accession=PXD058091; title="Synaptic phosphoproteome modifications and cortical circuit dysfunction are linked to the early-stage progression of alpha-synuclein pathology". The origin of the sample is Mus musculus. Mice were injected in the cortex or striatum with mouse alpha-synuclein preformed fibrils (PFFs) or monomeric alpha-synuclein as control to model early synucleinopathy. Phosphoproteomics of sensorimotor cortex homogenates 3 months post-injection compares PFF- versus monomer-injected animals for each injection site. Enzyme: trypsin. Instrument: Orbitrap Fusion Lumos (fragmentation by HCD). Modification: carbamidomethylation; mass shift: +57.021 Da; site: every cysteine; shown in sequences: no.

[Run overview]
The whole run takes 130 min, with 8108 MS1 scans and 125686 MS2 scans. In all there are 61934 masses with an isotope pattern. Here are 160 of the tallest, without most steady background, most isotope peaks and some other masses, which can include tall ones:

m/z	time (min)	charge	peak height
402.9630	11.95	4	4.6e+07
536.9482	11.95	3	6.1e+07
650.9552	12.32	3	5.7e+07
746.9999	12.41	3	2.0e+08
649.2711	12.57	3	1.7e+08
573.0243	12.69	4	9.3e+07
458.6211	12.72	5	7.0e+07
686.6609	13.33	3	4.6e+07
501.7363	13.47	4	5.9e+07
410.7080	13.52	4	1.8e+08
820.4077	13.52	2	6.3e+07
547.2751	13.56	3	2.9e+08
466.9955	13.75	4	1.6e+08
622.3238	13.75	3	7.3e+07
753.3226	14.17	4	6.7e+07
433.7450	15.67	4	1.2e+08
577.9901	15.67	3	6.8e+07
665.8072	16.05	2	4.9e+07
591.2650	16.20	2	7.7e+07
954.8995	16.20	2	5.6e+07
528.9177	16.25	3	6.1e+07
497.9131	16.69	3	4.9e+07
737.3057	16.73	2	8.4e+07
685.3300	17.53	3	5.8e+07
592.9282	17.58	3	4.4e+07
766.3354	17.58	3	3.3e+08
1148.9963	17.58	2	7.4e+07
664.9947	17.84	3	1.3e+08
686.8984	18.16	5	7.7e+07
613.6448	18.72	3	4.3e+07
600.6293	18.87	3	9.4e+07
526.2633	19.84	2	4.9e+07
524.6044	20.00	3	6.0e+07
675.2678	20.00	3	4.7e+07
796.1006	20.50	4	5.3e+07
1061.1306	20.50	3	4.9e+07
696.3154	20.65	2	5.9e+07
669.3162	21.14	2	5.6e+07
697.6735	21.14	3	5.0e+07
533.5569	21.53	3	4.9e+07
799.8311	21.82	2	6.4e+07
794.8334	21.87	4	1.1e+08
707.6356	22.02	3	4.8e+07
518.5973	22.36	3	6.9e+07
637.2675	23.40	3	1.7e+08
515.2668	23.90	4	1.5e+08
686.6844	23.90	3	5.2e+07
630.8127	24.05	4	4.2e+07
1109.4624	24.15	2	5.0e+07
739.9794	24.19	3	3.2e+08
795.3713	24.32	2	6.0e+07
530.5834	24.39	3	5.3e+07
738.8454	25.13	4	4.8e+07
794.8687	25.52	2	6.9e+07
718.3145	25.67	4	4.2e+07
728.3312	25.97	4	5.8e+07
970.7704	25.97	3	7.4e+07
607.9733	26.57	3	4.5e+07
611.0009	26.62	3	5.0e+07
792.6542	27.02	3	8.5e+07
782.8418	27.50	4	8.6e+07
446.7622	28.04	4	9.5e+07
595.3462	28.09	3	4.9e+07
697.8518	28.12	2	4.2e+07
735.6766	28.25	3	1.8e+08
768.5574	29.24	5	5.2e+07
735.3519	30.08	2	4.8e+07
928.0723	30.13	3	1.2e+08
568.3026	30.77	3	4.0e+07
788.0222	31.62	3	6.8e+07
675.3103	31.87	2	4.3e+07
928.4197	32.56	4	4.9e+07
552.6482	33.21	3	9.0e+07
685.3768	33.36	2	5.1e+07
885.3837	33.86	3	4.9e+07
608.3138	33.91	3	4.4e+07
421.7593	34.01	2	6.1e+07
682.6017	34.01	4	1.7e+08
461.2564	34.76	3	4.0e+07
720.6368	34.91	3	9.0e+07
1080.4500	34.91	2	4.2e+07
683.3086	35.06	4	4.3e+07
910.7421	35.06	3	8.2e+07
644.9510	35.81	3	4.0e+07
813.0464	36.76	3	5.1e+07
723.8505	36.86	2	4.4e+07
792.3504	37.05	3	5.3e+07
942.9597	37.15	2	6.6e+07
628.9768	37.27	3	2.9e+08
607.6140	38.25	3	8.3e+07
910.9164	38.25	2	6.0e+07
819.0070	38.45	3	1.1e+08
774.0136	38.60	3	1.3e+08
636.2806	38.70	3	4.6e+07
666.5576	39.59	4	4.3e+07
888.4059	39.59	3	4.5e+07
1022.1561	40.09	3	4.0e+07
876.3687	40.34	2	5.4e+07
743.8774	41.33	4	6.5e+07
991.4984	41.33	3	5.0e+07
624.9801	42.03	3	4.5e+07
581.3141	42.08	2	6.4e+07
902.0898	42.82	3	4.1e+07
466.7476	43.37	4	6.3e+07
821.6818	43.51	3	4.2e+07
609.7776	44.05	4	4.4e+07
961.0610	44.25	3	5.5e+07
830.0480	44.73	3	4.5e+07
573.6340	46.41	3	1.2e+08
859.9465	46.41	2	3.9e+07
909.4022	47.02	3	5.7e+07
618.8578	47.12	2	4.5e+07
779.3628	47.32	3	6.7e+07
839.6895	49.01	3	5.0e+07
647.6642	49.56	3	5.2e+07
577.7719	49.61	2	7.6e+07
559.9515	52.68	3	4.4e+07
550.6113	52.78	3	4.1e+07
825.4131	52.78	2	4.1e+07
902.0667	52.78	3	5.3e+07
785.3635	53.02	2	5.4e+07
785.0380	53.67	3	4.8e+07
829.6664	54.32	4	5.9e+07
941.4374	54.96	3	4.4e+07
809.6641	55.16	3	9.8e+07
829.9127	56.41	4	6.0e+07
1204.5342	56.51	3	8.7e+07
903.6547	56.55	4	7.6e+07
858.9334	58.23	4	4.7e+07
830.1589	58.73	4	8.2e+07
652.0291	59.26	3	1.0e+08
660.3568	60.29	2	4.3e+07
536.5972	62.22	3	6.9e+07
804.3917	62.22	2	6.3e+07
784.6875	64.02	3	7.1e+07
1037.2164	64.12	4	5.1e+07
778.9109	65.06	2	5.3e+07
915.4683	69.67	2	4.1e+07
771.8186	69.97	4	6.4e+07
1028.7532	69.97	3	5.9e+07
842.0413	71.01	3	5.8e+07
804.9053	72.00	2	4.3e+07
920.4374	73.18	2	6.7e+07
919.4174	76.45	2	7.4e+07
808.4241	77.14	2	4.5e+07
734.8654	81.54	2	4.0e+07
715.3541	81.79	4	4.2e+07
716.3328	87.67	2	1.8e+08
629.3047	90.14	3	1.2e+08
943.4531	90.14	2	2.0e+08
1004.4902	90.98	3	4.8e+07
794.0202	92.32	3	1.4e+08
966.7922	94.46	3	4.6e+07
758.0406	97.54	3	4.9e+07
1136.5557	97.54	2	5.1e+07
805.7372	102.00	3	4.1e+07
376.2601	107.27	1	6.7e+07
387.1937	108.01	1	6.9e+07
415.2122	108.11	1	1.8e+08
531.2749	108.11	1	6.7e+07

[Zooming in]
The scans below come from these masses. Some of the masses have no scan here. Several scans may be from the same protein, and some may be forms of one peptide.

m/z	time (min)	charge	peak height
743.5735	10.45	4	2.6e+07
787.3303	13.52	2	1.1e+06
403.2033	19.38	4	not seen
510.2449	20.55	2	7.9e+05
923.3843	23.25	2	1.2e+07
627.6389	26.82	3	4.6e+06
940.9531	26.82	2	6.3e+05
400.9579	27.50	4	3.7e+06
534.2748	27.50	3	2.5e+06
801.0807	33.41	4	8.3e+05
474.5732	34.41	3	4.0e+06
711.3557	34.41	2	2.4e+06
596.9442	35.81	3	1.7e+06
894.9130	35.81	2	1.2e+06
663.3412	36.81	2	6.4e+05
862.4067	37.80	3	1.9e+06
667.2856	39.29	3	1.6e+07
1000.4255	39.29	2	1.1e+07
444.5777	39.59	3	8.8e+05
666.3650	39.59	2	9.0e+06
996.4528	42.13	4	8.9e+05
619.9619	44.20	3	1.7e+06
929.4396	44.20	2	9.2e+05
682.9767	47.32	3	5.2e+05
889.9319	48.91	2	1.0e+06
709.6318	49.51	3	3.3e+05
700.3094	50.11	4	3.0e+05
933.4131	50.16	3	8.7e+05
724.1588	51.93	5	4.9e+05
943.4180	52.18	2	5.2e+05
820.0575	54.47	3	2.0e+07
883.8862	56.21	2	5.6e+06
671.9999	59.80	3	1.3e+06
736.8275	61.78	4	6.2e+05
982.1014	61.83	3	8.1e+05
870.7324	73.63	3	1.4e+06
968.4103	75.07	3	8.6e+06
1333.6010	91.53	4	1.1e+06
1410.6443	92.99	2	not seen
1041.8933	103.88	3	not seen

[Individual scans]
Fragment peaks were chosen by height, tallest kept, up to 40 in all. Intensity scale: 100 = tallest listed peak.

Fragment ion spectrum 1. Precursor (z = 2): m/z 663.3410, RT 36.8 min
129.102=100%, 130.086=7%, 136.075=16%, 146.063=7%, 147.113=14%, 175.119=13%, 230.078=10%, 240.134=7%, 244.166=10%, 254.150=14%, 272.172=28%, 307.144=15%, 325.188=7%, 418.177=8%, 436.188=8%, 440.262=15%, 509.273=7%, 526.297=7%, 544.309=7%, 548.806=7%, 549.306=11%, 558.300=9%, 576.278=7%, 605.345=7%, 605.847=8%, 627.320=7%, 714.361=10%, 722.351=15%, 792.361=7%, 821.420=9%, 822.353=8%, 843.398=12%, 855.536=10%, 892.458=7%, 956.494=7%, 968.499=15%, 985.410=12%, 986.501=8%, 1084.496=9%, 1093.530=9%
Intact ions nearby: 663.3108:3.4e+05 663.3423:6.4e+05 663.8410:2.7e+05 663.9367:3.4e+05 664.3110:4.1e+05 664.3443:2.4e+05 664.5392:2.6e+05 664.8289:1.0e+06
Hits:
  IKDDIVSS(ph)LQK, 0.50
  IKDDIVS(ph)SLQK, 0.40
Peak identities for the first candidate:
  129.102 y1-H2O
  147.113 y1
  1084.496 y9
  986.501 y9-H3PO4
  130.086 y1-NH3
  544.309 y5-H3PO4

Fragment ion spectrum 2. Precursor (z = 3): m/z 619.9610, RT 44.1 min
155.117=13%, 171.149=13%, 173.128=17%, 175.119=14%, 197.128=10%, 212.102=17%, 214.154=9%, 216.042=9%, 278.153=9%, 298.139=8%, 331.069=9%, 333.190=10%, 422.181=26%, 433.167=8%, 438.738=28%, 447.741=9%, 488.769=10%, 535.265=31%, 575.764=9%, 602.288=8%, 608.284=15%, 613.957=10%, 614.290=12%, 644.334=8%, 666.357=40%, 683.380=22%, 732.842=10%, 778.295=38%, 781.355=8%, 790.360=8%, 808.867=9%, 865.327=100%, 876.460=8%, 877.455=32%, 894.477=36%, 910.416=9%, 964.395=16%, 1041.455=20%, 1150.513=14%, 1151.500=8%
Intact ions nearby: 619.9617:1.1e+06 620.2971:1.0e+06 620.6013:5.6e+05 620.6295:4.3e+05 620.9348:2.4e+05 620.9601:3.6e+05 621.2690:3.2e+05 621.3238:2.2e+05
Hits:
  QLVRGEPNVSY(ph)ICSR, 0.99
Peak identities:
  865.327 y6
  666.357 b6-NH3
  778.295 y5
  894.477 b8
  877.455 b8-NH3
  535.265 y4
  438.738 b8-H2O++
  422.181 y3
  683.380 b6
  212.102 PN internal
  964.395 y7
  175.119 y1
  614.290 p-NH3+++
  488.769 b9-NH3++
  613.957 p-H2O+++
  333.190 b6-H2O++
  808.867 y13++
  331.069 SY(ph) internal
  447.741 b8++
  214.154 a2
  216.042 imm Y(ph)
  433.167 y6++
  876.460 b8-H2O

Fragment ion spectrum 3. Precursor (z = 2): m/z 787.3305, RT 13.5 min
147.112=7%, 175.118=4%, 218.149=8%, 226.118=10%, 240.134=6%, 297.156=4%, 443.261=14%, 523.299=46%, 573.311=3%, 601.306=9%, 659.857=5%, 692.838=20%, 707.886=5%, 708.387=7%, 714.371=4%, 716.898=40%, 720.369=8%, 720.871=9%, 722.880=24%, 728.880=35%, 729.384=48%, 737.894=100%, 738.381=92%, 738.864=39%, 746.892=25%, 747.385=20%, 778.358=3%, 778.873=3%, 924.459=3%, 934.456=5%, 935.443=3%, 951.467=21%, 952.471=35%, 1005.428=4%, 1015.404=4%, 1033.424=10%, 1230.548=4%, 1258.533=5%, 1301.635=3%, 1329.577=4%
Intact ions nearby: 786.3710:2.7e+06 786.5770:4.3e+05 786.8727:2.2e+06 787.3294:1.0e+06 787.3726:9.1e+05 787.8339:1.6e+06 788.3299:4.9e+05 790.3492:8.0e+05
Hits:
  LCSRDSACT(ph)PGAAK, 0.30
  LCSRDS(ph)ACTPGAAK, 0.15
  LCS(ph)RDSACTPGAAK, 0.10
Peak identities for the first candidate:
  443.261 y5
  1033.424 b9-H3PO4
  218.149 y2
  147.112 y1
  1258.533 b12-H3PO4
  1329.577 b13-H3PO4

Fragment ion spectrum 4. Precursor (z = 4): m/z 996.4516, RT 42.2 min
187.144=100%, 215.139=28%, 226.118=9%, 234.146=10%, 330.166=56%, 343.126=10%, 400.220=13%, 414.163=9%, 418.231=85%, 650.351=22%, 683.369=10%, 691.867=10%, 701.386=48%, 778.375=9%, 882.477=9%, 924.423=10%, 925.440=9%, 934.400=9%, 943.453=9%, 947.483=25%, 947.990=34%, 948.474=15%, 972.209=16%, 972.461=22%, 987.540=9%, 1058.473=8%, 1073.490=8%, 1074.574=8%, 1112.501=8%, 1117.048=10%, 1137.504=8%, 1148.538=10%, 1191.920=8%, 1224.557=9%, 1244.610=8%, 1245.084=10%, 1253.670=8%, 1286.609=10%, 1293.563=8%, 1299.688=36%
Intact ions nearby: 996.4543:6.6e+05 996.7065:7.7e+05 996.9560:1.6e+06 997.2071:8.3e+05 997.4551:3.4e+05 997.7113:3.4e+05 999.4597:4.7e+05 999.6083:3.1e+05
Hits:
  TIDLGAAAHYTGDKAS(ph)PDQNASTHT(ph)PQSSAKPSVPSSK, 0.35
  TIDLGAAAHYTGDKAS(ph)PDQNAS(ph)THTPQSSAKPSVPSSK, 0.30
  TIDLGAAAHYTGDKAS(ph)PDQNAST(ph)HTPQSSAKPSVPSSK, 0.15
Peak identities for the first candidate:
  187.144 a2
  418.231 y4
  330.166 b3
  701.386 y7
  1299.688 y13
  215.139 b2
  650.351 y13++
  400.220 y4-H2O
  1117.048 y22-H3PO4++
  234.146 y2
  683.369 y7-H2O
  1286.609 b13
  691.867 y14-H3PO4++
  987.540 y10
  226.118 PQ internal
  1074.574 y11
  1293.563 b25-H3PO4++

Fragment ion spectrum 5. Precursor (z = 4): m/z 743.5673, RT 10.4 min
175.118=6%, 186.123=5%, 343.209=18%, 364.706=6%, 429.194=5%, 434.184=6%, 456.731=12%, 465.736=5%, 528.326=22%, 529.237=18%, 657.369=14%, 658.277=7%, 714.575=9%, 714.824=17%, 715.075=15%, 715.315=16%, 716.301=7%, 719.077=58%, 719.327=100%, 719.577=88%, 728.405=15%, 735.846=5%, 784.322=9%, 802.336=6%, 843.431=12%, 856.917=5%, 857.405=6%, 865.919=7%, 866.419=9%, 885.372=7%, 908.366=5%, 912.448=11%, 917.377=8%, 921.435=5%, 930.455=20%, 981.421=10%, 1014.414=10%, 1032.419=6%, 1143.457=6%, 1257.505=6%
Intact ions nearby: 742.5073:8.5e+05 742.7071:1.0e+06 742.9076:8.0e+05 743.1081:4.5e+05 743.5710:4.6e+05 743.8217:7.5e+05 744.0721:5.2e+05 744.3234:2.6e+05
Hits:
  QQACS(ph)RRGTESCAAVGHPAAGSS(ph)PAAAR, 0.10
  QQACSRRGTES(ph)CAAVGHPAAGSS(ph)PAAAR, 0.10
  QQACSRRGTESCAAVGHPAAGS(ph)S(ph)PAAAR, 0.10
  QQACSRRGT(ph)ESCAAVGHPAAGSS(ph)PAAAR, 0.05
Peak identities for the first candidate:
  719.327 p-H3PO4++++ M+1
  719.577 p-H3PO4++++ M+2
  719.077 p-H3PO4++++
  175.118 y1
  434.184 y9++
  735.846 y16++

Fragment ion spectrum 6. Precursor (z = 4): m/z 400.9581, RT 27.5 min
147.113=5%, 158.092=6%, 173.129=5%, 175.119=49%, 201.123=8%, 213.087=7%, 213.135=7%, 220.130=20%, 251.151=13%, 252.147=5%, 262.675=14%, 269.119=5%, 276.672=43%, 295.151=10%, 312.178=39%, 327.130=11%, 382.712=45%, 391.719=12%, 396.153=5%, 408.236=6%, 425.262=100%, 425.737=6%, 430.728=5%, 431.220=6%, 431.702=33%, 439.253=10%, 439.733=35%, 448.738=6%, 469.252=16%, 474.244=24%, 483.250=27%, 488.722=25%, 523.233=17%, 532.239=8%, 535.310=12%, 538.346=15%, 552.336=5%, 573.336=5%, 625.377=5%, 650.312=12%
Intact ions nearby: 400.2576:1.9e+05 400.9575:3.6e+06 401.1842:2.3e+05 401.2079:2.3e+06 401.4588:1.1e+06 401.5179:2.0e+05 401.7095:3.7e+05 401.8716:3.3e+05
Hits:
  RRGS(ph)LPDNSILHR, 0.99
Peak identities:
  425.262 y3
  175.119 y1
  382.712 b7-H3PO4++
  276.672 b5-H3PO4++
  312.178 y2
  439.733 b8-H3PO4++
  431.702 b7++
  483.250 b9-H3PO4++
  488.722 b8++
  220.130 b4-H3PO4++
  523.233 b9-H2O++
  538.346 y4
  251.151 LH internal
  650.312 b5
  327.130 PDN internal
  295.151 y2-NH3
  439.253 b4-H3PO4
  201.123 SI internal
  532.239 b9++
  213.087 PD internal
  213.135 y3++
  408.236 y3-NH3
  158.092 y1-NH3
  625.377 y5
  552.336 b5-H3PO4
  269.119 b4++
  173.129 SI-CO internal

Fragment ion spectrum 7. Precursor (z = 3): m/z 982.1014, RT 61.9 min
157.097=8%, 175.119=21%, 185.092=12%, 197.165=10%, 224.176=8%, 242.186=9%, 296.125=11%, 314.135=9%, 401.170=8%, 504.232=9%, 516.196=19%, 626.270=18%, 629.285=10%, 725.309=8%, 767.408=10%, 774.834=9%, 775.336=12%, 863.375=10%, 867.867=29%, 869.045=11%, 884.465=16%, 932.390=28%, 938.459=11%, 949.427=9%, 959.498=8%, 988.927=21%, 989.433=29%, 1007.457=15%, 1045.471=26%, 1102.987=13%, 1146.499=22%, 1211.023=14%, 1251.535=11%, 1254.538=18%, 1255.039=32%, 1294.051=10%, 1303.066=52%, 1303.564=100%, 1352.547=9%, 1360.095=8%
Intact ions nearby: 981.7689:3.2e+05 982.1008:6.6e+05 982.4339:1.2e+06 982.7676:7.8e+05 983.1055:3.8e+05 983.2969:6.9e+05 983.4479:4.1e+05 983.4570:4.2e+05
Hits:
  KLPSESDLLEGEVT(ph)DEDEEAEMSRR, 0.99
Peak identities:
  1303.564 y23-H3PO4++ M+1
  1303.066 y23-H3PO4++
  1255.039 y22-H3PO4++ M+1
  989.433 y17-H3PO4++ M+1
  867.867 y15-H3PO4++
  932.390 y16-H3PO4++
  1045.471 y18-H3PO4++
  1146.499 y20-H3PO4++
  988.927 y17-H3PO4++
  175.119 y1
  516.196 PSESD internal
  1254.538 y22-H3PO4++
  626.270 y10++
  1007.457 y8
  1211.023 y21-H3PO4++
  1102.987 y19-H3PO4++
  775.336 y13-H3PO4++ M+1
  185.092 PS internal
  1251.535 y10
  296.125 PSE-H2O internal
  314.135 PSE internal
  504.232 y8++
  774.834 y13-H3PO4++
  242.186 b2
  157.097 PS-CO internal
  224.176 b2-H2O
  401.170 PSES internal

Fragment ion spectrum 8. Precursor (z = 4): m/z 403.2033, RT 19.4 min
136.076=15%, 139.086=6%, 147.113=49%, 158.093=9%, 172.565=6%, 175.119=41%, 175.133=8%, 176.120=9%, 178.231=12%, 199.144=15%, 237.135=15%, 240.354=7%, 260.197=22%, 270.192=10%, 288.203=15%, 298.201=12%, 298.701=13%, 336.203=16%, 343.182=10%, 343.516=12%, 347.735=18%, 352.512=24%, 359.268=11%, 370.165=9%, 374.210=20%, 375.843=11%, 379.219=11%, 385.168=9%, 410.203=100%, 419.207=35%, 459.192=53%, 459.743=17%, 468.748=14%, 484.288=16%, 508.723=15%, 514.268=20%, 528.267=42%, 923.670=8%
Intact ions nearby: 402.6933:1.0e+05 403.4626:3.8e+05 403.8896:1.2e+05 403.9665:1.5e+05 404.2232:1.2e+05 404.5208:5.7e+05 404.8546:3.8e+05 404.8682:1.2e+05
Hits: unknown

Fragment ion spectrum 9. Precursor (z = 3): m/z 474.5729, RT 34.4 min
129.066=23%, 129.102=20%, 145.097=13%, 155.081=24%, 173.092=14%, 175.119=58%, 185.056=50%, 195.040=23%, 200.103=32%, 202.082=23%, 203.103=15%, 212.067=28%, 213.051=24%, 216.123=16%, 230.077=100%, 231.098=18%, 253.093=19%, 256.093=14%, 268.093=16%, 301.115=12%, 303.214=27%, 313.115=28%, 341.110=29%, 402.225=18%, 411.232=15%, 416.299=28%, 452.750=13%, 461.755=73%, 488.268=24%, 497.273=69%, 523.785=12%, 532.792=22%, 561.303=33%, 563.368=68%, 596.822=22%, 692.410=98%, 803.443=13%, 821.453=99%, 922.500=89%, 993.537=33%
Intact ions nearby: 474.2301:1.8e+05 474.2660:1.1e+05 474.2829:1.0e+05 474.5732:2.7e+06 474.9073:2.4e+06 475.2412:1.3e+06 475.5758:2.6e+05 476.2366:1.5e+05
Hits:
  DNAGAATEEFIKR, 0.99
Peak identities:
  230.077 b2
  821.453 y6
  692.410 y5
  922.500 y7
  461.755 y7++
  497.273 y8++
  563.368 y4
  175.119 y1
  993.537 y8
  561.303 y10++
  200.103 AGA internal
  341.110 b4-NH3
  416.299 y3
  212.067 b2-H2O
  303.214 y2
  488.268 y8-H2O++
  213.051 b2-NH3
  155.081 AT-H2O internal
  129.066 AG internal
  202.082 a2
  596.822 y11++
  532.792 y9++
  402.225 y6-H2O++
  231.098 TE internal
  411.232 y6++
  203.103 TE-CO internal
  173.092 AT internal
  452.750 y7-H2O++
  145.097 AT-CO internal
  803.443 y6-H2O
  301.115 b3
  523.785 y9-H2O++

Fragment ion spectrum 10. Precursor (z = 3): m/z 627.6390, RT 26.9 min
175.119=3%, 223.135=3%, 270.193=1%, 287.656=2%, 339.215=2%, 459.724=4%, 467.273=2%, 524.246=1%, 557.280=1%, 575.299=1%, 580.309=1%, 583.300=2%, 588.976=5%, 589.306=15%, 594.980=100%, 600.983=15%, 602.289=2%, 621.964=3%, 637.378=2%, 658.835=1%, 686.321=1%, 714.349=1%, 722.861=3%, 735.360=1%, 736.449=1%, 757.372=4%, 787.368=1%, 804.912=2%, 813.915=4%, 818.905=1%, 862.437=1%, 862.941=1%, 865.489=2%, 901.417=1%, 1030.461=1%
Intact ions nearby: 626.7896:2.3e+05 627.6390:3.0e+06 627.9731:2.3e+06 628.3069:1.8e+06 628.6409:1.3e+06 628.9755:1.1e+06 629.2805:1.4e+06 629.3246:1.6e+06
Hits:
  RLS(ph)QIGVENTEENRR, 0.99
Peak identities:
  594.980 p-H3PO4+++
  813.915 y14-H3PO4++
  757.372 y13-H3PO4++
  459.724 y7++
  722.861 y12++
  621.964 p-NH3+++
  223.135 y3++
  175.119 y1
  637.378 b6-H3PO4
  865.489 b8-H3PO4
  339.215 b3-H3PO4
  467.273 b4-H3PO4
  287.656 y4++
  602.289 y10++
  804.912 b14-H3PO4++
  686.321 y5-NH3
  901.417 y7-NH3
  270.193 b2
  658.835 y11++
  736.449 b7-H3PO4
  557.280 y4-NH3
  1030.461 y8-NH3
  714.349 y12-NH3++
  524.246 y8++
  787.368 y6-NH3
  735.360 b6

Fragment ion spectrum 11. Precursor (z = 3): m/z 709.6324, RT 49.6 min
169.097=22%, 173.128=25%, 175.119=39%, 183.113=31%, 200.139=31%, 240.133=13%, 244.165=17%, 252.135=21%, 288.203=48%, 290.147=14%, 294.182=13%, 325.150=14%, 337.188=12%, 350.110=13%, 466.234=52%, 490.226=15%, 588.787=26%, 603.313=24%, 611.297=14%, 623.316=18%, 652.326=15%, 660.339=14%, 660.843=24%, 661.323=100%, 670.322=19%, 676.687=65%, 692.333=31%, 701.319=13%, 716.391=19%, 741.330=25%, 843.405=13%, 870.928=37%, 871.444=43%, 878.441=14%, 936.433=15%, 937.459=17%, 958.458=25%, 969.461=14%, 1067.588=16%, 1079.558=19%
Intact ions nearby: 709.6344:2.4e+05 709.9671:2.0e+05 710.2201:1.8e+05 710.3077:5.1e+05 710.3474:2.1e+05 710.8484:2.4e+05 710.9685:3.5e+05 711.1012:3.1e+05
Hits:
  QVNSTSS(ph)PS(ph)PEHLLAEDR, 0.40
  QVNS(ph)TSSPS(ph)PEHLLAEDR, 0.20
  QVNSTS(ph)SPS(ph)PEHLLAEDR, 0.15
  QVNST(ph)SSPS(ph)PEHLLAEDR, 0.10
Peak identities for the first candidate:
  175.119 y1
  200.139 a2
  603.313 y5
  1079.558 y9
  716.391 y6
  623.316 y11-H3PO4++
  490.226 y4
  325.150 b3-NH3
  290.147 y2

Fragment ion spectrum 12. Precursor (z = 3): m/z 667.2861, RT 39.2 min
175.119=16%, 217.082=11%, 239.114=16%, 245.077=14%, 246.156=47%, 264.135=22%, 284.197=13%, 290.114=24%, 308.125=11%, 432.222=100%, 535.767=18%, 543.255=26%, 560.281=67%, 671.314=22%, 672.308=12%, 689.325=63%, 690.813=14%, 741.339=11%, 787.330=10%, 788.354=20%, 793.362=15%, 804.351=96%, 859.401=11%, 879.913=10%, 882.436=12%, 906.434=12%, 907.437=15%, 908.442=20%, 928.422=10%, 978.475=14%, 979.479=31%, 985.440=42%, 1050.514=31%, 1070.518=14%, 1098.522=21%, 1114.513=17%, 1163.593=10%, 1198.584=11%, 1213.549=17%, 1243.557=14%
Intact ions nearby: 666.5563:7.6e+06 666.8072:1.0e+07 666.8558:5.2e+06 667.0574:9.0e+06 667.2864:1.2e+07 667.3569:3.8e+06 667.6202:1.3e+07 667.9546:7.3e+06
Hits:
  GSYLTHEAS(ph)GLDEQGEAR, 0.99
Peak identities:
  432.222 y4
  804.351 y7
  560.281 y5
  689.325 y6
  246.156 y2
  985.440 b10-H3PO4
  543.255 y5-NH3
  290.114 b3-H2O
  671.314 y6-H2O
  1098.522 b11-H3PO4
  788.354 b7
  1114.513 y11-H3PO4
  1213.549 b12-H3PO4
  175.119 y1
  239.114 TH internal
  245.077 DE internal
  690.813 y13-H3PO4++
  1243.557 y12-H3PO4
  859.401 b8
  217.082 DE-CO internal
  741.339 y14-H3PO4++
  308.125 b3
  787.330 y7-NH3
  928.422 b9-H3PO4

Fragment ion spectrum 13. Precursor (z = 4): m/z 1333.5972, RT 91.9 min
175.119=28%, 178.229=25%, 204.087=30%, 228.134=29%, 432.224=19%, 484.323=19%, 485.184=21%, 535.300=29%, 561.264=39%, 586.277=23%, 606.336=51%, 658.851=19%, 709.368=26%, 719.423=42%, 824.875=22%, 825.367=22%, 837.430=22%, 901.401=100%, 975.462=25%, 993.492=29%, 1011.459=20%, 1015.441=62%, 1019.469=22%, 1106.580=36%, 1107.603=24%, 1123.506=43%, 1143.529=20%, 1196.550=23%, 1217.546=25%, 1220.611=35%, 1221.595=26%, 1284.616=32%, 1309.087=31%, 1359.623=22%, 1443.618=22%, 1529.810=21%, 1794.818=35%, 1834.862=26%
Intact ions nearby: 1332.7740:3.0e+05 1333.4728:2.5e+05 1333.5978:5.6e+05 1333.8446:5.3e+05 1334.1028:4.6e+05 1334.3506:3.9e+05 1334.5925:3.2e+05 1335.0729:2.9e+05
Hits: none found

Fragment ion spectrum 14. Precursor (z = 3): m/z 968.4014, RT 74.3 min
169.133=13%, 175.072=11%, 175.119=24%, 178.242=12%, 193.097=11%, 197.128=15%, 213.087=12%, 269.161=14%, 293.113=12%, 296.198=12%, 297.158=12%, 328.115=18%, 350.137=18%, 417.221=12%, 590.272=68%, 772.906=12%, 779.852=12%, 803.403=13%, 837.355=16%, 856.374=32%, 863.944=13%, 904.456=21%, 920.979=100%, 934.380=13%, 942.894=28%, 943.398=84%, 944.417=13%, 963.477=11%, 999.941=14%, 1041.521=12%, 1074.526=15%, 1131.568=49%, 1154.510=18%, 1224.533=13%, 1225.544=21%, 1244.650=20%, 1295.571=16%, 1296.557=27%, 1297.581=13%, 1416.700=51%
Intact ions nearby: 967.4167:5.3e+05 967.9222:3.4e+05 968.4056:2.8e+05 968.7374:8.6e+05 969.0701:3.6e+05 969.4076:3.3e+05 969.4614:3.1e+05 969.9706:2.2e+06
Hits:
  SSGQGYEVIPDDFDAAS(ph)LDHEPCASR, 0.90
Peak identities:
  590.272 y5
  856.374 y7
  942.894 y17-H3PO4++
  175.119 y1
  328.115 PDD internal
  350.137 GYE internal
  1295.571 y12-H3PO4
  1224.533 y11-H3PO4
  175.072 b2

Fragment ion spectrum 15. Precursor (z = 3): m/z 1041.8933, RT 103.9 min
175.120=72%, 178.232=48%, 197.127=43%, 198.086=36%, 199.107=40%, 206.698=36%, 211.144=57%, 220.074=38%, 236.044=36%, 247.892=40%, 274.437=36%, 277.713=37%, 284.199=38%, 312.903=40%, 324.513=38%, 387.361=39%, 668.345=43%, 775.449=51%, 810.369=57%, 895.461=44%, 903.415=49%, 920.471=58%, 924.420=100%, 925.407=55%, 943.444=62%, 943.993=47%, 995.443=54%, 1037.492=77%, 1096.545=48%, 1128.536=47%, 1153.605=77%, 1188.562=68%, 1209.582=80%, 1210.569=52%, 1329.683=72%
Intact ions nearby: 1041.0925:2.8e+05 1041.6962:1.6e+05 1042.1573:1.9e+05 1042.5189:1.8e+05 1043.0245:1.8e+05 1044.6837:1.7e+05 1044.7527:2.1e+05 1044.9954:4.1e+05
Hits: no peptide assigned

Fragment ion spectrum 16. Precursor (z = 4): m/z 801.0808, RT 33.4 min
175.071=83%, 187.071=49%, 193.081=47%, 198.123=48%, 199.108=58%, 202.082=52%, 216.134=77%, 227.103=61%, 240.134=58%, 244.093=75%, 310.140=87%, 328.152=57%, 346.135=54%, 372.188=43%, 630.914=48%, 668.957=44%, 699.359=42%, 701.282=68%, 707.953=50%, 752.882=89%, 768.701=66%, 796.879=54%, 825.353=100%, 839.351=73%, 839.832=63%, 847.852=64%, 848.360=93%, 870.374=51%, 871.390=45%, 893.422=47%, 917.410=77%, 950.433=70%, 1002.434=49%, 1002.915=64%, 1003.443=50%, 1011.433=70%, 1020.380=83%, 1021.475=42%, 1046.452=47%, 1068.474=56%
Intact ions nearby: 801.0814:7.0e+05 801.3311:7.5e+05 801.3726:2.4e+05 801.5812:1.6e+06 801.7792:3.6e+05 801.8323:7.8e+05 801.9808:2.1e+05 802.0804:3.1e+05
Hits:
  SKSDNSS(ph)HPQKDDGDNPETIMSSGNVNSSS, 0.30
  SKSDNS(ph)SHPQKDDGDNPETIMSSGNVNSSS, 0.20
  SKS(ph)DNSSHPQKDDGDNPETIMSSGNVNSSS, 0.15
  S(ph)KSDNSSHPQKDDGDNPETIMSSGNVNSSS, 0.05
Peak identities for the first candidate:
  825.353 b8-H3PO4
  848.360 b16-H3PO4++ M+1
  310.140 b6++
  175.071 y2-H2O
  1020.380 b9
  216.134 b2
  1011.433 b19-H3PO4++
  847.852 b16-H3PO4++
  839.832 b15++
  199.108 b2-NH3
  328.152 PET internal
  346.135 SSGN internal
  198.123 b2-H2O
  193.081 y2
  372.188 QKD internal

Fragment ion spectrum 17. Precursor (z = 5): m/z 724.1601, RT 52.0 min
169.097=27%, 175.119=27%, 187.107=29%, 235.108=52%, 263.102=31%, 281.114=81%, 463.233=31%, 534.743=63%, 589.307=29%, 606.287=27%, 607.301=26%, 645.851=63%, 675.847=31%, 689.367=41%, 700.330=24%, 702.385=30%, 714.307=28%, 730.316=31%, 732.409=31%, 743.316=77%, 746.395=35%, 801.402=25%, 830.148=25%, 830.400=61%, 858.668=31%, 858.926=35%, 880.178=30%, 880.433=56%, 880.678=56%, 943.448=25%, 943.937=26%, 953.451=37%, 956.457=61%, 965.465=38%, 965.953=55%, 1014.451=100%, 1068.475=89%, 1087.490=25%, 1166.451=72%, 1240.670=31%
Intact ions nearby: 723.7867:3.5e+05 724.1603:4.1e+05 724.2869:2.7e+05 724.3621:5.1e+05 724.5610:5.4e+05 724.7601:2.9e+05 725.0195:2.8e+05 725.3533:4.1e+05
Hits:
  VSIQSRPGSSQLVHIPEETQENISTS(ph)PKSSSAR, 0.40
  VSIQSRPGSSQLVHIPEETQENIS(ph)TSPKSSSAR, 0.10
Peak identities for the first candidate:
  1014.451 y18++
  965.465 y18-H3PO4++
  732.409 y7
  1240.670 b12
  187.107 b2
  169.097 b2-H2O
  175.119 y1
  1087.490 y10

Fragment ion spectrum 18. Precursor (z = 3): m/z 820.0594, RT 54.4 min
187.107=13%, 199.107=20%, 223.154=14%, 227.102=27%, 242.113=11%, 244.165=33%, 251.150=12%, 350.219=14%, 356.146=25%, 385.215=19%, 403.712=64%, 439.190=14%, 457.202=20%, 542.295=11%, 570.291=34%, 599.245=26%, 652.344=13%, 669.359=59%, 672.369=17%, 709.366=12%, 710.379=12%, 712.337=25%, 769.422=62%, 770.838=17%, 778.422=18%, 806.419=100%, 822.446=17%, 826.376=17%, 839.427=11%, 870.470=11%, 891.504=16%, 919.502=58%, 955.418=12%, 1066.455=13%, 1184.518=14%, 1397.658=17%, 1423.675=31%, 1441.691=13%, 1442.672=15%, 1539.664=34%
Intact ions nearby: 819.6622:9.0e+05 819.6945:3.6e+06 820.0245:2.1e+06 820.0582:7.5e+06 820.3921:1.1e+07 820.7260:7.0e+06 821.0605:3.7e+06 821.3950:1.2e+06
Hits:
  PGSSQLVHIPEETQENISTS(ph)PK, 0.75
  PGSSQLVHIPEETQENIS(ph)TSPK, 0.15
  PGSSQLVHIPEETQENIST(ph)SPK, 0.10
Peak identities for the first candidate:
  806.419 b8
  403.712 b8++
  669.359 b7
  919.502 b9
  570.291 b6
  1539.664 y13
  244.165 y2
  227.102 PE internal
  599.245 y5
  356.146 PEE internal
  712.337 y6
  457.202 b5
  199.107 PE-CO internal
  778.422 a8
  826.376 y7
  891.504 a9
  223.154 HI-CO internal
  439.190 b5-H2O
  350.219 LVH internal
  1184.518 y10
  1441.691 y13-H3PO4
  1066.455 y9-NH3
  955.418 y8
  251.150 HI internal
  242.113 b3
  542.295 a6

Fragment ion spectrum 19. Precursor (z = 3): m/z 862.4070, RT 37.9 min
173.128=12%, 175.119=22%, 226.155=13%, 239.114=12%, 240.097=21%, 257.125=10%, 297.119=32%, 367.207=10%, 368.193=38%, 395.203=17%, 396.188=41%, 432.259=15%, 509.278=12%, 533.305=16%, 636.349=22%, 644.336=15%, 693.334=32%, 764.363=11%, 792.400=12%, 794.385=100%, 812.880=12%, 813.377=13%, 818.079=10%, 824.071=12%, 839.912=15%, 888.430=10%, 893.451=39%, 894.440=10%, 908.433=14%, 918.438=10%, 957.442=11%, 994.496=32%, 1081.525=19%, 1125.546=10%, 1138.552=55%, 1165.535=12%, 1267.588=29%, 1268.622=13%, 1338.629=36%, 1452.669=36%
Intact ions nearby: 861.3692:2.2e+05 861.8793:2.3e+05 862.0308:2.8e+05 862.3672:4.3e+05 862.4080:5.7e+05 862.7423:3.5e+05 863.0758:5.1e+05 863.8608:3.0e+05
Hits:
  QQGVLQSS(ph)PKNAEGSTVTCTGSIR, 0.80
  QQGVLQS(ph)SPKNAEGSTVTCTGSIR, 0.20
Peak identities for the first candidate:
  794.385 y7
  1138.552 y11
  396.188 b4-NH3
  893.451 y8
  1452.669 y14
  1338.629 y13
  297.119 b3-NH3
  693.334 y6
  994.496 y9
  1267.588 y12
  636.349 b6-H2O
  175.119 y1
  240.097 b2-NH3
  1081.525 y10
  395.203 b4-H2O
  533.305 y5
  432.259 y4
  226.155 PK internal
  509.278 b5-NH3
  239.114 b2-H2O
  257.125 b2

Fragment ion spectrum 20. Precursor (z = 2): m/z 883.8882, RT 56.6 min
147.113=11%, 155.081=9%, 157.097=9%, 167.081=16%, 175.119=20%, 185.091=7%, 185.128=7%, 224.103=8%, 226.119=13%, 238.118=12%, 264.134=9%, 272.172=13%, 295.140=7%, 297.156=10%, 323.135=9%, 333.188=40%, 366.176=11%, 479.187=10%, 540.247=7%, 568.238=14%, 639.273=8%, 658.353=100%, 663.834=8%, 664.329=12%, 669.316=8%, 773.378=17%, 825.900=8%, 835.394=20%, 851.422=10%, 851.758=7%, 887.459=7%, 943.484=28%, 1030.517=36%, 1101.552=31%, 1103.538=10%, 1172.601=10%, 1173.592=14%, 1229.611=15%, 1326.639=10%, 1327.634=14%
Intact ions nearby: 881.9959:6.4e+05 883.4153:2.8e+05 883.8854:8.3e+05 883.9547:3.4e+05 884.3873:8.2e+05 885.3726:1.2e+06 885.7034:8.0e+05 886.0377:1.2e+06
Hits:
  DSAS(ph)PGAASGLDPLDSAR, 0.90
  DS(ph)ASPGAASGLDPLDSAR, 0.05
Peak identities for the first candidate:
  658.353 y6
  333.188 y3
  1030.517 y10
  1101.552 y11
  943.484 y9
  175.119 y1
  773.378 y7
  1229.611 y13
  568.238 b7-H3PO4
  226.119 PGA internal
  1172.601 y12
  297.156 PGAA internal
  155.081 PG internal
  663.834 y14++
  639.273 b8-H3PO4

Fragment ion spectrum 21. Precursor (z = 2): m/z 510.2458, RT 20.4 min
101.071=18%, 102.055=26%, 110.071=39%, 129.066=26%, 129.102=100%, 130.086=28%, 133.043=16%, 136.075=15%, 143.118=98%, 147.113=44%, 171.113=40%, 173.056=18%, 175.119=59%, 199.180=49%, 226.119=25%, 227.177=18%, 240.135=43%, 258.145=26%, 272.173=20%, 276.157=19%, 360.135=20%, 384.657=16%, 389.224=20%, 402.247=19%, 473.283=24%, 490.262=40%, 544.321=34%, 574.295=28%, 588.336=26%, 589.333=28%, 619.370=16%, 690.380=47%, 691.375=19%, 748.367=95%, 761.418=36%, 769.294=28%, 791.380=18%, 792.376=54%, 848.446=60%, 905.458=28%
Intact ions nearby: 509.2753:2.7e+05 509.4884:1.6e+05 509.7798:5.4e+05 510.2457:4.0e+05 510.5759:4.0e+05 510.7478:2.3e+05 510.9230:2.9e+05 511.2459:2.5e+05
Hits: unassigned

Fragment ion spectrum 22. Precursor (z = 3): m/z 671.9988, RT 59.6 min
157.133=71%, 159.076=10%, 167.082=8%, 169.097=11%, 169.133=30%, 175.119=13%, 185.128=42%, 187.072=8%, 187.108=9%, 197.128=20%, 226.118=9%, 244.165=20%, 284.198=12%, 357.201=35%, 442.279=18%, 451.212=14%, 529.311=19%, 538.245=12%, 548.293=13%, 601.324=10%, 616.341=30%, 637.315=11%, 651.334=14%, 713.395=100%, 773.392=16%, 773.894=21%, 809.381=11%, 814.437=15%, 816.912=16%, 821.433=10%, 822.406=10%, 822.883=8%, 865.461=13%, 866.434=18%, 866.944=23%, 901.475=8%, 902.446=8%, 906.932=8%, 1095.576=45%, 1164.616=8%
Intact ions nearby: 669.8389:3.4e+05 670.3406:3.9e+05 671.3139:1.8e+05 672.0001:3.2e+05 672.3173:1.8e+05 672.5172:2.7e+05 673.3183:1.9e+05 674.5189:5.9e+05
Hits:
  AIVSPFHS(ph)PPSTPSSPGIR, 0.99
Peak identities:
  713.395 y7
  157.133 a2
  1095.576 y11
  185.128 b2
  357.201 y7++
  616.341 y6
  773.894 y15-H3PO4++ M+1
  529.311 y5
  442.279 y4
  773.392 y15-H3PO4++
  816.912 y16-H3PO4++
  814.437 y8
  651.334 y13-H3PO4++
  548.293 y11++
  175.119 y1
  284.198 b3
  169.097 VS-H2O internal
  821.433 b8-H3PO4
  187.108 VS internal
  901.475 y9

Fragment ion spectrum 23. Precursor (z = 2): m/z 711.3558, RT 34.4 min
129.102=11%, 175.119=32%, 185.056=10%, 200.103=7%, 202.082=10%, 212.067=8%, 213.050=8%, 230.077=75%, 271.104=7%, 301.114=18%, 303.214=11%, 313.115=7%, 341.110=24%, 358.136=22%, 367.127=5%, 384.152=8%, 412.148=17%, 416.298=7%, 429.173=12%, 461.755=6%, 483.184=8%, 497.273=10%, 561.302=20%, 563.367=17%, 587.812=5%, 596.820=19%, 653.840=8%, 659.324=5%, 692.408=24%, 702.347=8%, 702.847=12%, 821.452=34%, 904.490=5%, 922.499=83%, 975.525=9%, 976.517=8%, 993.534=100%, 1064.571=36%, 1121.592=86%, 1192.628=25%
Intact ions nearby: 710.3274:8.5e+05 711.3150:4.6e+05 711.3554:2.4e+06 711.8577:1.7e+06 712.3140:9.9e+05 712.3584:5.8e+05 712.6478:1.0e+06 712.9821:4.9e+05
The same neutral mass as scan 9, in a different charge state and at about the same time. The peaks in common include that scan's y5, y6, y7, y7++, y8, y8++, y10++ and y11++.
Hits:
  DNAGAATEEFIKR, 0.99
Peak identities:
  993.534 y8
  1121.592 y10
  922.499 y7
  230.077 b2
  1064.571 y9
  821.452 y6
  175.119 y1
  1192.628 y11
  692.408 y5
  341.110 b4-NH3
  358.136 b4
  561.302 y10++
  596.820 y11++
  301.114 b3
  412.148 b5-NH3
  563.367 y4
  429.173 b5
  702.847 p-NH3++
  303.214 y2
  202.082 a2
  497.273 y8++
  975.525 y8-H2O
  212.067 b2-H2O
  653.840 y12++
  702.347 p-H2O++
  483.184 b6-NH3
  213.050 b2-NH3
  976.517 y8-NH3
  416.298 y3
  200.103 AGA internal
  461.755 y7++
  587.812 y11-H2O++
  904.490 y7-H2O

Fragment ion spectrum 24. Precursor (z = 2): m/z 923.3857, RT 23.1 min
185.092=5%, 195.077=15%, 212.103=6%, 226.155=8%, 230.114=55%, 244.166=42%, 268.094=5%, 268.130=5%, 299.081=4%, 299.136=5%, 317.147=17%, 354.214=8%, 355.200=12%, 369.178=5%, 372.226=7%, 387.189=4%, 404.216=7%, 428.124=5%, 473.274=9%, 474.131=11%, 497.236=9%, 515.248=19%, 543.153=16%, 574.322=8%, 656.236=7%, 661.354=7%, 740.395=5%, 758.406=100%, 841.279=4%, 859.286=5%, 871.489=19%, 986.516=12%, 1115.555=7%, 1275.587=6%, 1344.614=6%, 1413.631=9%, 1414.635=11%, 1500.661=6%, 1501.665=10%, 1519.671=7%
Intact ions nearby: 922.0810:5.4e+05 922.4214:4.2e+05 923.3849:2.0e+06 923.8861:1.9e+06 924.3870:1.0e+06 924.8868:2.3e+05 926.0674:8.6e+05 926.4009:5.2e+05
Hits:
  TQSSS(ph)CEDLPSTTQPK, 0.80
  TQSS(ph)SCEDLPSTTQPK, 0.15
Peak identities for the first candidate:
  758.406 y7
  230.114 b2
  244.166 y2
  871.489 y8
  515.248 PSTTQ internal
  317.147 b3
  986.516 y9
  355.200 y3-NH3
  473.274 y4
  574.322 y5
  226.155 y2-H2O
  354.214 y3-H2O
  661.354 y6
  1115.555 y10
  372.226 y3
  212.103 b2-H2O
  1344.614 y12-H3PO4
  1275.587 y11
  740.395 y7-H2O
  299.136 b3-H2O
  185.092 PS internal
  387.189 PSTT internal

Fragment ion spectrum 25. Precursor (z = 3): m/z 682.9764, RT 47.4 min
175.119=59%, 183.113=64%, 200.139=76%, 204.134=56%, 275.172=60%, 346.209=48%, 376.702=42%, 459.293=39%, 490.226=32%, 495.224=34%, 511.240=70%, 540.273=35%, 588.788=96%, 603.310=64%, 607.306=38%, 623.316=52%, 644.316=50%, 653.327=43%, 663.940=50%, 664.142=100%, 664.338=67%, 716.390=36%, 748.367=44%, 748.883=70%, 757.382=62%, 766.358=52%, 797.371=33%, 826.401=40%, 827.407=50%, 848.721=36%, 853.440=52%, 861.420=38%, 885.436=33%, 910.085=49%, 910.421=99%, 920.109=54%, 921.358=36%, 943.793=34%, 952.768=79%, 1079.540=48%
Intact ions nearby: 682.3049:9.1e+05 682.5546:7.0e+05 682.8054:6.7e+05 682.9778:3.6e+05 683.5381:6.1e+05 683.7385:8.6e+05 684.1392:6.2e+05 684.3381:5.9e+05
Hits:
  QVNSTSSPS(ph)PEHLLAEDR, 0.70
  QVNSTSS(ph)PSPEHLLAEDR, 0.05
  QVNS(ph)TSSPSPEHLLAEDR, 0.05
Peak identities for the first candidate:
  200.139 a2
  603.310 y5
  175.119 y1
  853.440 y7
  623.316 y11-H3PO4++
  1079.540 y9
  861.420 y16-H3PO4++
  716.390 y6
  540.273 y9++
  490.226 y4

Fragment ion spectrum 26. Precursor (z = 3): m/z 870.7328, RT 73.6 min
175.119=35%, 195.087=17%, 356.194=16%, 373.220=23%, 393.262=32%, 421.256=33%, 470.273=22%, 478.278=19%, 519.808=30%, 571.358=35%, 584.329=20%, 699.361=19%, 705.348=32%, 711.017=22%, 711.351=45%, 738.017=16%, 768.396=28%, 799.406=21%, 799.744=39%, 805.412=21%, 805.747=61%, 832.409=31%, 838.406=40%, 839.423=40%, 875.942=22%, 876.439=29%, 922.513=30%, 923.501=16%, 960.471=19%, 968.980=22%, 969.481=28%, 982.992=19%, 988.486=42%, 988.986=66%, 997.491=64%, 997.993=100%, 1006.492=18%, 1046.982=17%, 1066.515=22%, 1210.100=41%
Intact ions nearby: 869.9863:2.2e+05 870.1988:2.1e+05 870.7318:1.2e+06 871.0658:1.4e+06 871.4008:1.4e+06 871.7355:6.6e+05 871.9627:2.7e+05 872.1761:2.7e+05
Hits:
  GLLHGWS(ph)QSS(ph)TEEVPRDVVPTR, 0.30
  GLLHGWS(ph)QS(ph)STEEVPRDVVPTR, 0.25
  GLLHGWSQS(ph)S(ph)TEEVPRDVVPTR, 0.20
  GLLHGWS(ph)QSST(ph)EEVPRDVVPTR, 0.05
Peak identities for the first candidate:
  175.119 y1
  571.358 y5
  421.256 b4
  393.262 a4
  519.808 y9++
  922.513 y8-NH3
  373.220 y3
  470.273 y8++
  584.329 y10++
  478.278 b5
  356.194 y3-NH3

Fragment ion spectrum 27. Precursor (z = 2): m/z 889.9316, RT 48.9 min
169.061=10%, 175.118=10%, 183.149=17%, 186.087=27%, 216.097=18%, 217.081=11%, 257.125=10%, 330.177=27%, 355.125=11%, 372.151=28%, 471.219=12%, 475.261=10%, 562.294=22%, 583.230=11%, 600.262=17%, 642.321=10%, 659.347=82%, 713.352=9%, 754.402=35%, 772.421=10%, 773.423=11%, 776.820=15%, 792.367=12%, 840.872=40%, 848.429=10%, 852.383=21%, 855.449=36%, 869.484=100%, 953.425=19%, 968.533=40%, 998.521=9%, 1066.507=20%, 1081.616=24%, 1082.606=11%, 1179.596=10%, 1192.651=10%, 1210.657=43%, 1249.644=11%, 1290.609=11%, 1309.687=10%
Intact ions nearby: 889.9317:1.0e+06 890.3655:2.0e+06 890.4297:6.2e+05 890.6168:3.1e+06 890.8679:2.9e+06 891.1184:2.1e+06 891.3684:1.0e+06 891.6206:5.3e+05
Hits:
  ANADVEIITPRS(ph)PMGK, 0.99
Peak identities:
  1210.657 y11-H3PO4
  968.533 y9-H3PO4
  855.449 y8-H3PO4
  754.402 y7-H3PO4
  372.151 b4
  186.087 b2
  1081.616 y10-H3PO4
  852.383 y7
  1066.507 y9
  953.425 y8
  600.262 b6
  471.219 b5
  1249.644 b12-H3PO4
  355.125 b4-NH3
  583.230 b6-NH3
  257.125 b3
  169.061 b2-NH3
  1179.596 y10
  713.352 b7

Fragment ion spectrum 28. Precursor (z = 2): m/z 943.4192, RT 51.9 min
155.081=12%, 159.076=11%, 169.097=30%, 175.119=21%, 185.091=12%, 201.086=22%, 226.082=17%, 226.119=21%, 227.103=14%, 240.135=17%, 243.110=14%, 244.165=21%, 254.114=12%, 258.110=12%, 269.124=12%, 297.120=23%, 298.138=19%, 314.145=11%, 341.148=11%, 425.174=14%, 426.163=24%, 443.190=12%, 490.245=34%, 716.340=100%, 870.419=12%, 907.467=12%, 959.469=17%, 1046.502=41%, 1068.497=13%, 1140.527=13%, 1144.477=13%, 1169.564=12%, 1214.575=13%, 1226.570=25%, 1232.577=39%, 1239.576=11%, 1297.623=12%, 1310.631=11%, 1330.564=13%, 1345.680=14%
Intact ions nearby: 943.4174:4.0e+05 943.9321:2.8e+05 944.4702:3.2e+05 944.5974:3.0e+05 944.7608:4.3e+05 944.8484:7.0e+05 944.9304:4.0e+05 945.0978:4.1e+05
Hits:
  QNAEIWSSTEETVS(ph)PK, 0.70
  QNAEIWSSTEET(ph)VSPK, 0.10
  QNAEIWSS(ph)TEETVSPK, 0.05
Peak identities for the first candidate:
  1046.502 y10-H3PO4
  1232.577 y11-H3PO4
  426.163 b4-NH3
  297.120 b3-NH3
  244.165 y2
  959.469 y9-H3PO4
  226.082 b2-NH3
  243.110 b2
  425.174 b4-H2O
  1345.680 y12-H3PO4
  1144.477 y10
  1330.564 y11
  443.190 b4
  314.145 b3

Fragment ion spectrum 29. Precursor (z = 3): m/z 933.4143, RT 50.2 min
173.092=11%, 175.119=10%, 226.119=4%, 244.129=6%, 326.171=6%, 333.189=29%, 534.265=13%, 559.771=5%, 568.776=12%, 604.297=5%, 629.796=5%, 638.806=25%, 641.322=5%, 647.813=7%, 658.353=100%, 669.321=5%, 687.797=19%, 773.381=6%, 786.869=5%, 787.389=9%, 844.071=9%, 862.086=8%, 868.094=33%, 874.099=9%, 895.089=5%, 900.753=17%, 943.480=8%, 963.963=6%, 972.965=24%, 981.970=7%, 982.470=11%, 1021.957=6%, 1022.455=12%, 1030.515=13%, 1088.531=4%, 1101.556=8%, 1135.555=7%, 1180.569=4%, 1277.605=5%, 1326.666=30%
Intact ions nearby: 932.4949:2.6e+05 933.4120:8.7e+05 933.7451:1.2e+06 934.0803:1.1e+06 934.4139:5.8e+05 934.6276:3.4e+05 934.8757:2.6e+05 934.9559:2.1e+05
Relative to scan 20, this peptide measures about 1031.46 Da heavier. The peaks in common include scan 20's y1, y3, y6, y7, y9, y10 and y11.
Hits:
  TAAPSPDRRDS(ph)AS(ph)PGAASGLDPLDSAR, 0.85
  TAAPS(ph)PDRRDSAS(ph)PGAASGLDPLDSAR, 0.15
Peak identities for the first candidate:
  658.353 y6
  1326.666 y14
  333.189 y3
  687.797 b13-H3PO4++
  900.753 p-H3PO4+++
  534.265 b10++
  1030.515 y10
  1022.455 b21-H3PO4++ M+1
  568.776 b11-H3PO4++
  173.092 b2
  175.119 y1
  1101.556 y11
  943.480 y9
  244.129 b3
  1021.957 b21-H3PO4++
  326.171 LDP internal
  773.381 y7
  604.297 b12-H3PO4++
  641.322 y6-NH3
  226.119 b3-H2O

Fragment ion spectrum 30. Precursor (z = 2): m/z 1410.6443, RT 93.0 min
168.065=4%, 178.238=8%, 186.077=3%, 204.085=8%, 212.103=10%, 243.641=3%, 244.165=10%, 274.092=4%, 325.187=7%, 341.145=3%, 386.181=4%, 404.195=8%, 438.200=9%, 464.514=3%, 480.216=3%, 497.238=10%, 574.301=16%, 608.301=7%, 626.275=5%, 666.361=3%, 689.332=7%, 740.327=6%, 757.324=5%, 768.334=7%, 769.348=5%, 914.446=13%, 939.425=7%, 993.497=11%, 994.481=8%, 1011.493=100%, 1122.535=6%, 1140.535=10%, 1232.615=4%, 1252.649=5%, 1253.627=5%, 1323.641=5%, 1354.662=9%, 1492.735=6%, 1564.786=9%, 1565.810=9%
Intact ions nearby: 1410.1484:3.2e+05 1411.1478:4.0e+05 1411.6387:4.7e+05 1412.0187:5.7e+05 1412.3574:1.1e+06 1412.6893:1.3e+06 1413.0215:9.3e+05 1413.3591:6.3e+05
Hits:
  S(ph)MPNLGDEMLSPITLEPPQN(deam)GLCPK picked at isotope +1, 0.70
Peak identities:
  1011.493 y9
  574.301 y5
  914.446 y8
  244.165 y2
  497.238 PNLGD internal
  212.103 PN internal
  1140.535 y10
  1354.662 y12
  438.200 PPQN(deam) internal
  1564.786 y14
  404.195 y3
  994.481 y9-NH3
  325.187 PNL internal
  689.332 y6
  608.301 PPQN(deam)GL internal
  1122.535 y10-H2O
  1253.627 y11
  626.275 PNLGDE internal
  341.145 PQN(deam) internal

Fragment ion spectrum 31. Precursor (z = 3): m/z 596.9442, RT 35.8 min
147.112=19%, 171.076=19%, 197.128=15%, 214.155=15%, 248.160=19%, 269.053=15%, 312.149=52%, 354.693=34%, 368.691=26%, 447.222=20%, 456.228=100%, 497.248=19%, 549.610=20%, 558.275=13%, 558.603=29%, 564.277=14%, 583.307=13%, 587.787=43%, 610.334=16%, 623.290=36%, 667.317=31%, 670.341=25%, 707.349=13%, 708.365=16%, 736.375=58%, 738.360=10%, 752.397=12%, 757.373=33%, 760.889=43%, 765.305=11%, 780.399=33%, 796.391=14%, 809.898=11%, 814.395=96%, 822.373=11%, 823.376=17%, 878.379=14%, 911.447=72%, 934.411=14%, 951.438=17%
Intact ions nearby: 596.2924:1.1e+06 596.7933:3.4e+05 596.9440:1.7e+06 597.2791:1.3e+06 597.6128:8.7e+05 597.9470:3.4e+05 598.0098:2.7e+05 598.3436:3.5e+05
Hits:
  TS(ph)PGRADLPGSSSTFTK, 0.90
  T(ph)SPGRADLPGSSSTFTK, 0.10
Peak identities for the first candidate:
  456.228 y9++
  814.395 y8
  911.447 y9
  760.889 y15++
  780.399 b8-H3PO4
  757.373 y7
  667.317 b7-H3PO4
  670.341 y6
  447.222 y9-H2O++
  497.248 PGRAD internal
  147.112 y1
  171.076 b2-H3PO4
  248.160 y2
  610.334 PGRADL internal
  269.053 b2
  796.391 y8-H2O
  878.379 b8
  583.307 y5

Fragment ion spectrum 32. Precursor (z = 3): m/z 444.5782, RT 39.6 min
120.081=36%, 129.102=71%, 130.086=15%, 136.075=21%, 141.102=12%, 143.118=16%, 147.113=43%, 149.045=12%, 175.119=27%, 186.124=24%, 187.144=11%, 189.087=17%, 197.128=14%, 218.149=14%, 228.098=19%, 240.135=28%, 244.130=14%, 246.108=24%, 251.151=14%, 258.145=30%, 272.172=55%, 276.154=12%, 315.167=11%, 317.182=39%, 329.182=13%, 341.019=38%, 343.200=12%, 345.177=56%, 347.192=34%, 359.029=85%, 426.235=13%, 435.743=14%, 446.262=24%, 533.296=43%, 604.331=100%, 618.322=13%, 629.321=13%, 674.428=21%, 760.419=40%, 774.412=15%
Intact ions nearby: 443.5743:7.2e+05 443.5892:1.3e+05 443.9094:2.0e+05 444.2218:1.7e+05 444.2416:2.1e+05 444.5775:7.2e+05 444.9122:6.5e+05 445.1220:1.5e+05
Hits:
  TSGVVQGVASVAEK, 0.99
Peak identities:
  604.331 y6
  129.102 y1-H2O
  345.177 b4
  533.296 y5
  147.113 y1
  760.419 y8
  317.182 a4
  347.192 y3
  258.145 y2-H2O
  246.108 b3
  446.262 y4
  228.098 b3-H2O
  189.087 b2
  130.086 y1-NH3
  435.743 y9-H2O++
  244.130 SGV internal
  629.321 b7
  329.182 y3-H2O
  426.235 b5-H2O
  276.154 y2
  343.200 y7-H2O++
  315.167 GVAS internal

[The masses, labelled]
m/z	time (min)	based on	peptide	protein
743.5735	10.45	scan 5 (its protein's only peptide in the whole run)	QQACS(ph)RRGTESCAAVGHPAAGSS(ph)PAAAR (only a guess)	Polq, if the peptide is right (rests on one peptide)
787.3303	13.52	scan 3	LCSRDSACT(ph)PGAAK (only a guess)	Hcn2, if the peptide is right
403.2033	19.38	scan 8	unknown	-
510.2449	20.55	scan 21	unknown	-
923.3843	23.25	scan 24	TQSSS(ph)CEDLPSTTQPK (site uncertain)	Cask
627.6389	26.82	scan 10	RLS(ph)QIGVENTEENRR	Aldoc
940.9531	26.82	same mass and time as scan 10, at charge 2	RLS(ph)QIGVENTEENRR	Aldoc
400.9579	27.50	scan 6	RRGS(ph)LPDNSILHR	Sorbs2
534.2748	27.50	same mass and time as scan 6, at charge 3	RRGS(ph)LPDNSILHR	Sorbs2
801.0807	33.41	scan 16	SKSDNSS(ph)HPQKDDGDNPETIMSSGNVNSSS (only a guess)	S1pr1, if the peptide is right
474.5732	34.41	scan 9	DNAGAATEEFIKR	Aldoc
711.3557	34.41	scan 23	DNAGAATEEFIKR	Aldoc
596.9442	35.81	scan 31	TS(ph)PGRADLPGSSSTFTK (site uncertain)	Sorbs2
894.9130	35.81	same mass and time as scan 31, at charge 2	TS(ph)PGRADLPGSSSTFTK (site uncertain)	Sorbs2
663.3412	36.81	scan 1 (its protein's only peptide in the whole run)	IKDDIVSS(ph)LQK (site uncertain)	Fam81a (rests on one peptide)
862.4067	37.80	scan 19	QQGVLQSS(ph)PKNAEGSTVTCTGSIR (site uncertain)	Plppr4
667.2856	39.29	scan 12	GSYLTHEAS(ph)GLDEQGEAR	Cadm4
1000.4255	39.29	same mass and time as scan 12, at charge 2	GSYLTHEAS(ph)GLDEQGEAR	Cadm4
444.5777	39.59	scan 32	TSGVVQGVASVAEK	Sncb
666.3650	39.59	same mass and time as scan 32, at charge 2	TSGVVQGVASVAEK	Sncb
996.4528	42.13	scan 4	TIDLGAAAHYTGDKAS(ph)PDQNASTHT(ph)PQSSAKPSVPSSK (only a guess)	Clint1, if the peptide is right
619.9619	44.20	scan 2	QLVRGEPNVSY(ph)ICSR	Gsk3b (or a close relative)
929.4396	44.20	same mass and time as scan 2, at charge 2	QLVRGEPNVSY(ph)ICSR	Gsk3b (or a close relative)
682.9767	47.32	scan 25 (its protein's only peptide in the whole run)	QVNSTSSPS(ph)PEHLLAEDR (site uncertain)	Uprt (rests on one peptide)
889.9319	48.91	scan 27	ANADVEIITPRS(ph)PMGK	Plppr4
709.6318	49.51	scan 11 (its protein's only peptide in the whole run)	QVNSTSS(ph)PS(ph)PEHLLAEDR (site uncertain)	Uprt (rests on one peptide)
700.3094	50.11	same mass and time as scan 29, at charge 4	TAAPSPDRRDS(ph)AS(ph)PGAASGLDPLDSAR (site uncertain)	Hcn2
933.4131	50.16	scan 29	TAAPSPDRRDS(ph)AS(ph)PGAASGLDPLDSAR (site uncertain)	Hcn2
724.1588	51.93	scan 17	VSIQSRPGSSQLVHIPEETQENISTS(ph)PKSSSAR (only a guess)	Plppr4, if the peptide is right
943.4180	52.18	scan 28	QNAEIWSSTEETVS(ph)PK (site uncertain)	Sorbs2
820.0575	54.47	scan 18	PGSSQLVHIPEETQENISTS(ph)PK (site uncertain)	Plppr4
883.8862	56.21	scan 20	DSAS(ph)PGAASGLDPLDSAR (site uncertain)	Hcn2
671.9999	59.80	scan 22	AIVSPFHS(ph)PPSTPSSPGIR	Rcsd1
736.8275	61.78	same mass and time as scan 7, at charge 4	KLPSESDLLEGEVT(ph)DEDEEAEMSRR	Plcl1
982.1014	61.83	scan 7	KLPSESDLLEGEVT(ph)DEDEEAEMSRR	Plcl1
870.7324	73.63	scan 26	GLLHGWS(ph)QSS(ph)TEEVPRDVVPTR (only a guess)	Sorbs2, if the peptide is right
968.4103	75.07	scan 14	SSGQGYEVIPDDFDAAS(ph)LDHEPCASR	Frmpd3
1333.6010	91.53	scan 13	unknown	-
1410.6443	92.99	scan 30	S(ph)MPNLGDEMLSPITLEPPQN(deam)GLCPK picked at isotope +1 (uncertain)	Sorbs2, if the peptide is right
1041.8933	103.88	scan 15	unknown	-

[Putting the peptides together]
- Scans 6, 28 and 31: 3 peptides of Sorbin and SH3 domain-containing protein 2 (Sorbs2, Q3UTJ2). These scans cover residues 357-373, 443-458 and 826-838 of its 1180 residues. Scans 26 and 30 may belong here too.
- Scans 9, 10 and 23: 2 peptides of Fructose-bisphosphate aldolase C (Aldoc, P05063). These scans cover residues 43-57 and 319-331 of its 363 residues.
- Scans 18, 19 and 27: 3 peptides of Phospholipid phosphatase-related protein type 4 (Plppr4, Q7TME0). These scans cover residues 393-408, 530-551 and 587-610 of its 766 residues. Scan 17 may belong here too.
- Scans 20 and 29: 2 peptides of Potassium/sodium hyperpolarization-activated cyclic nucleotide-gated channel 2 (Hcn2, O88703). These scans cover residues 830-856 of its 863 residues. Scan 3 may belong here too.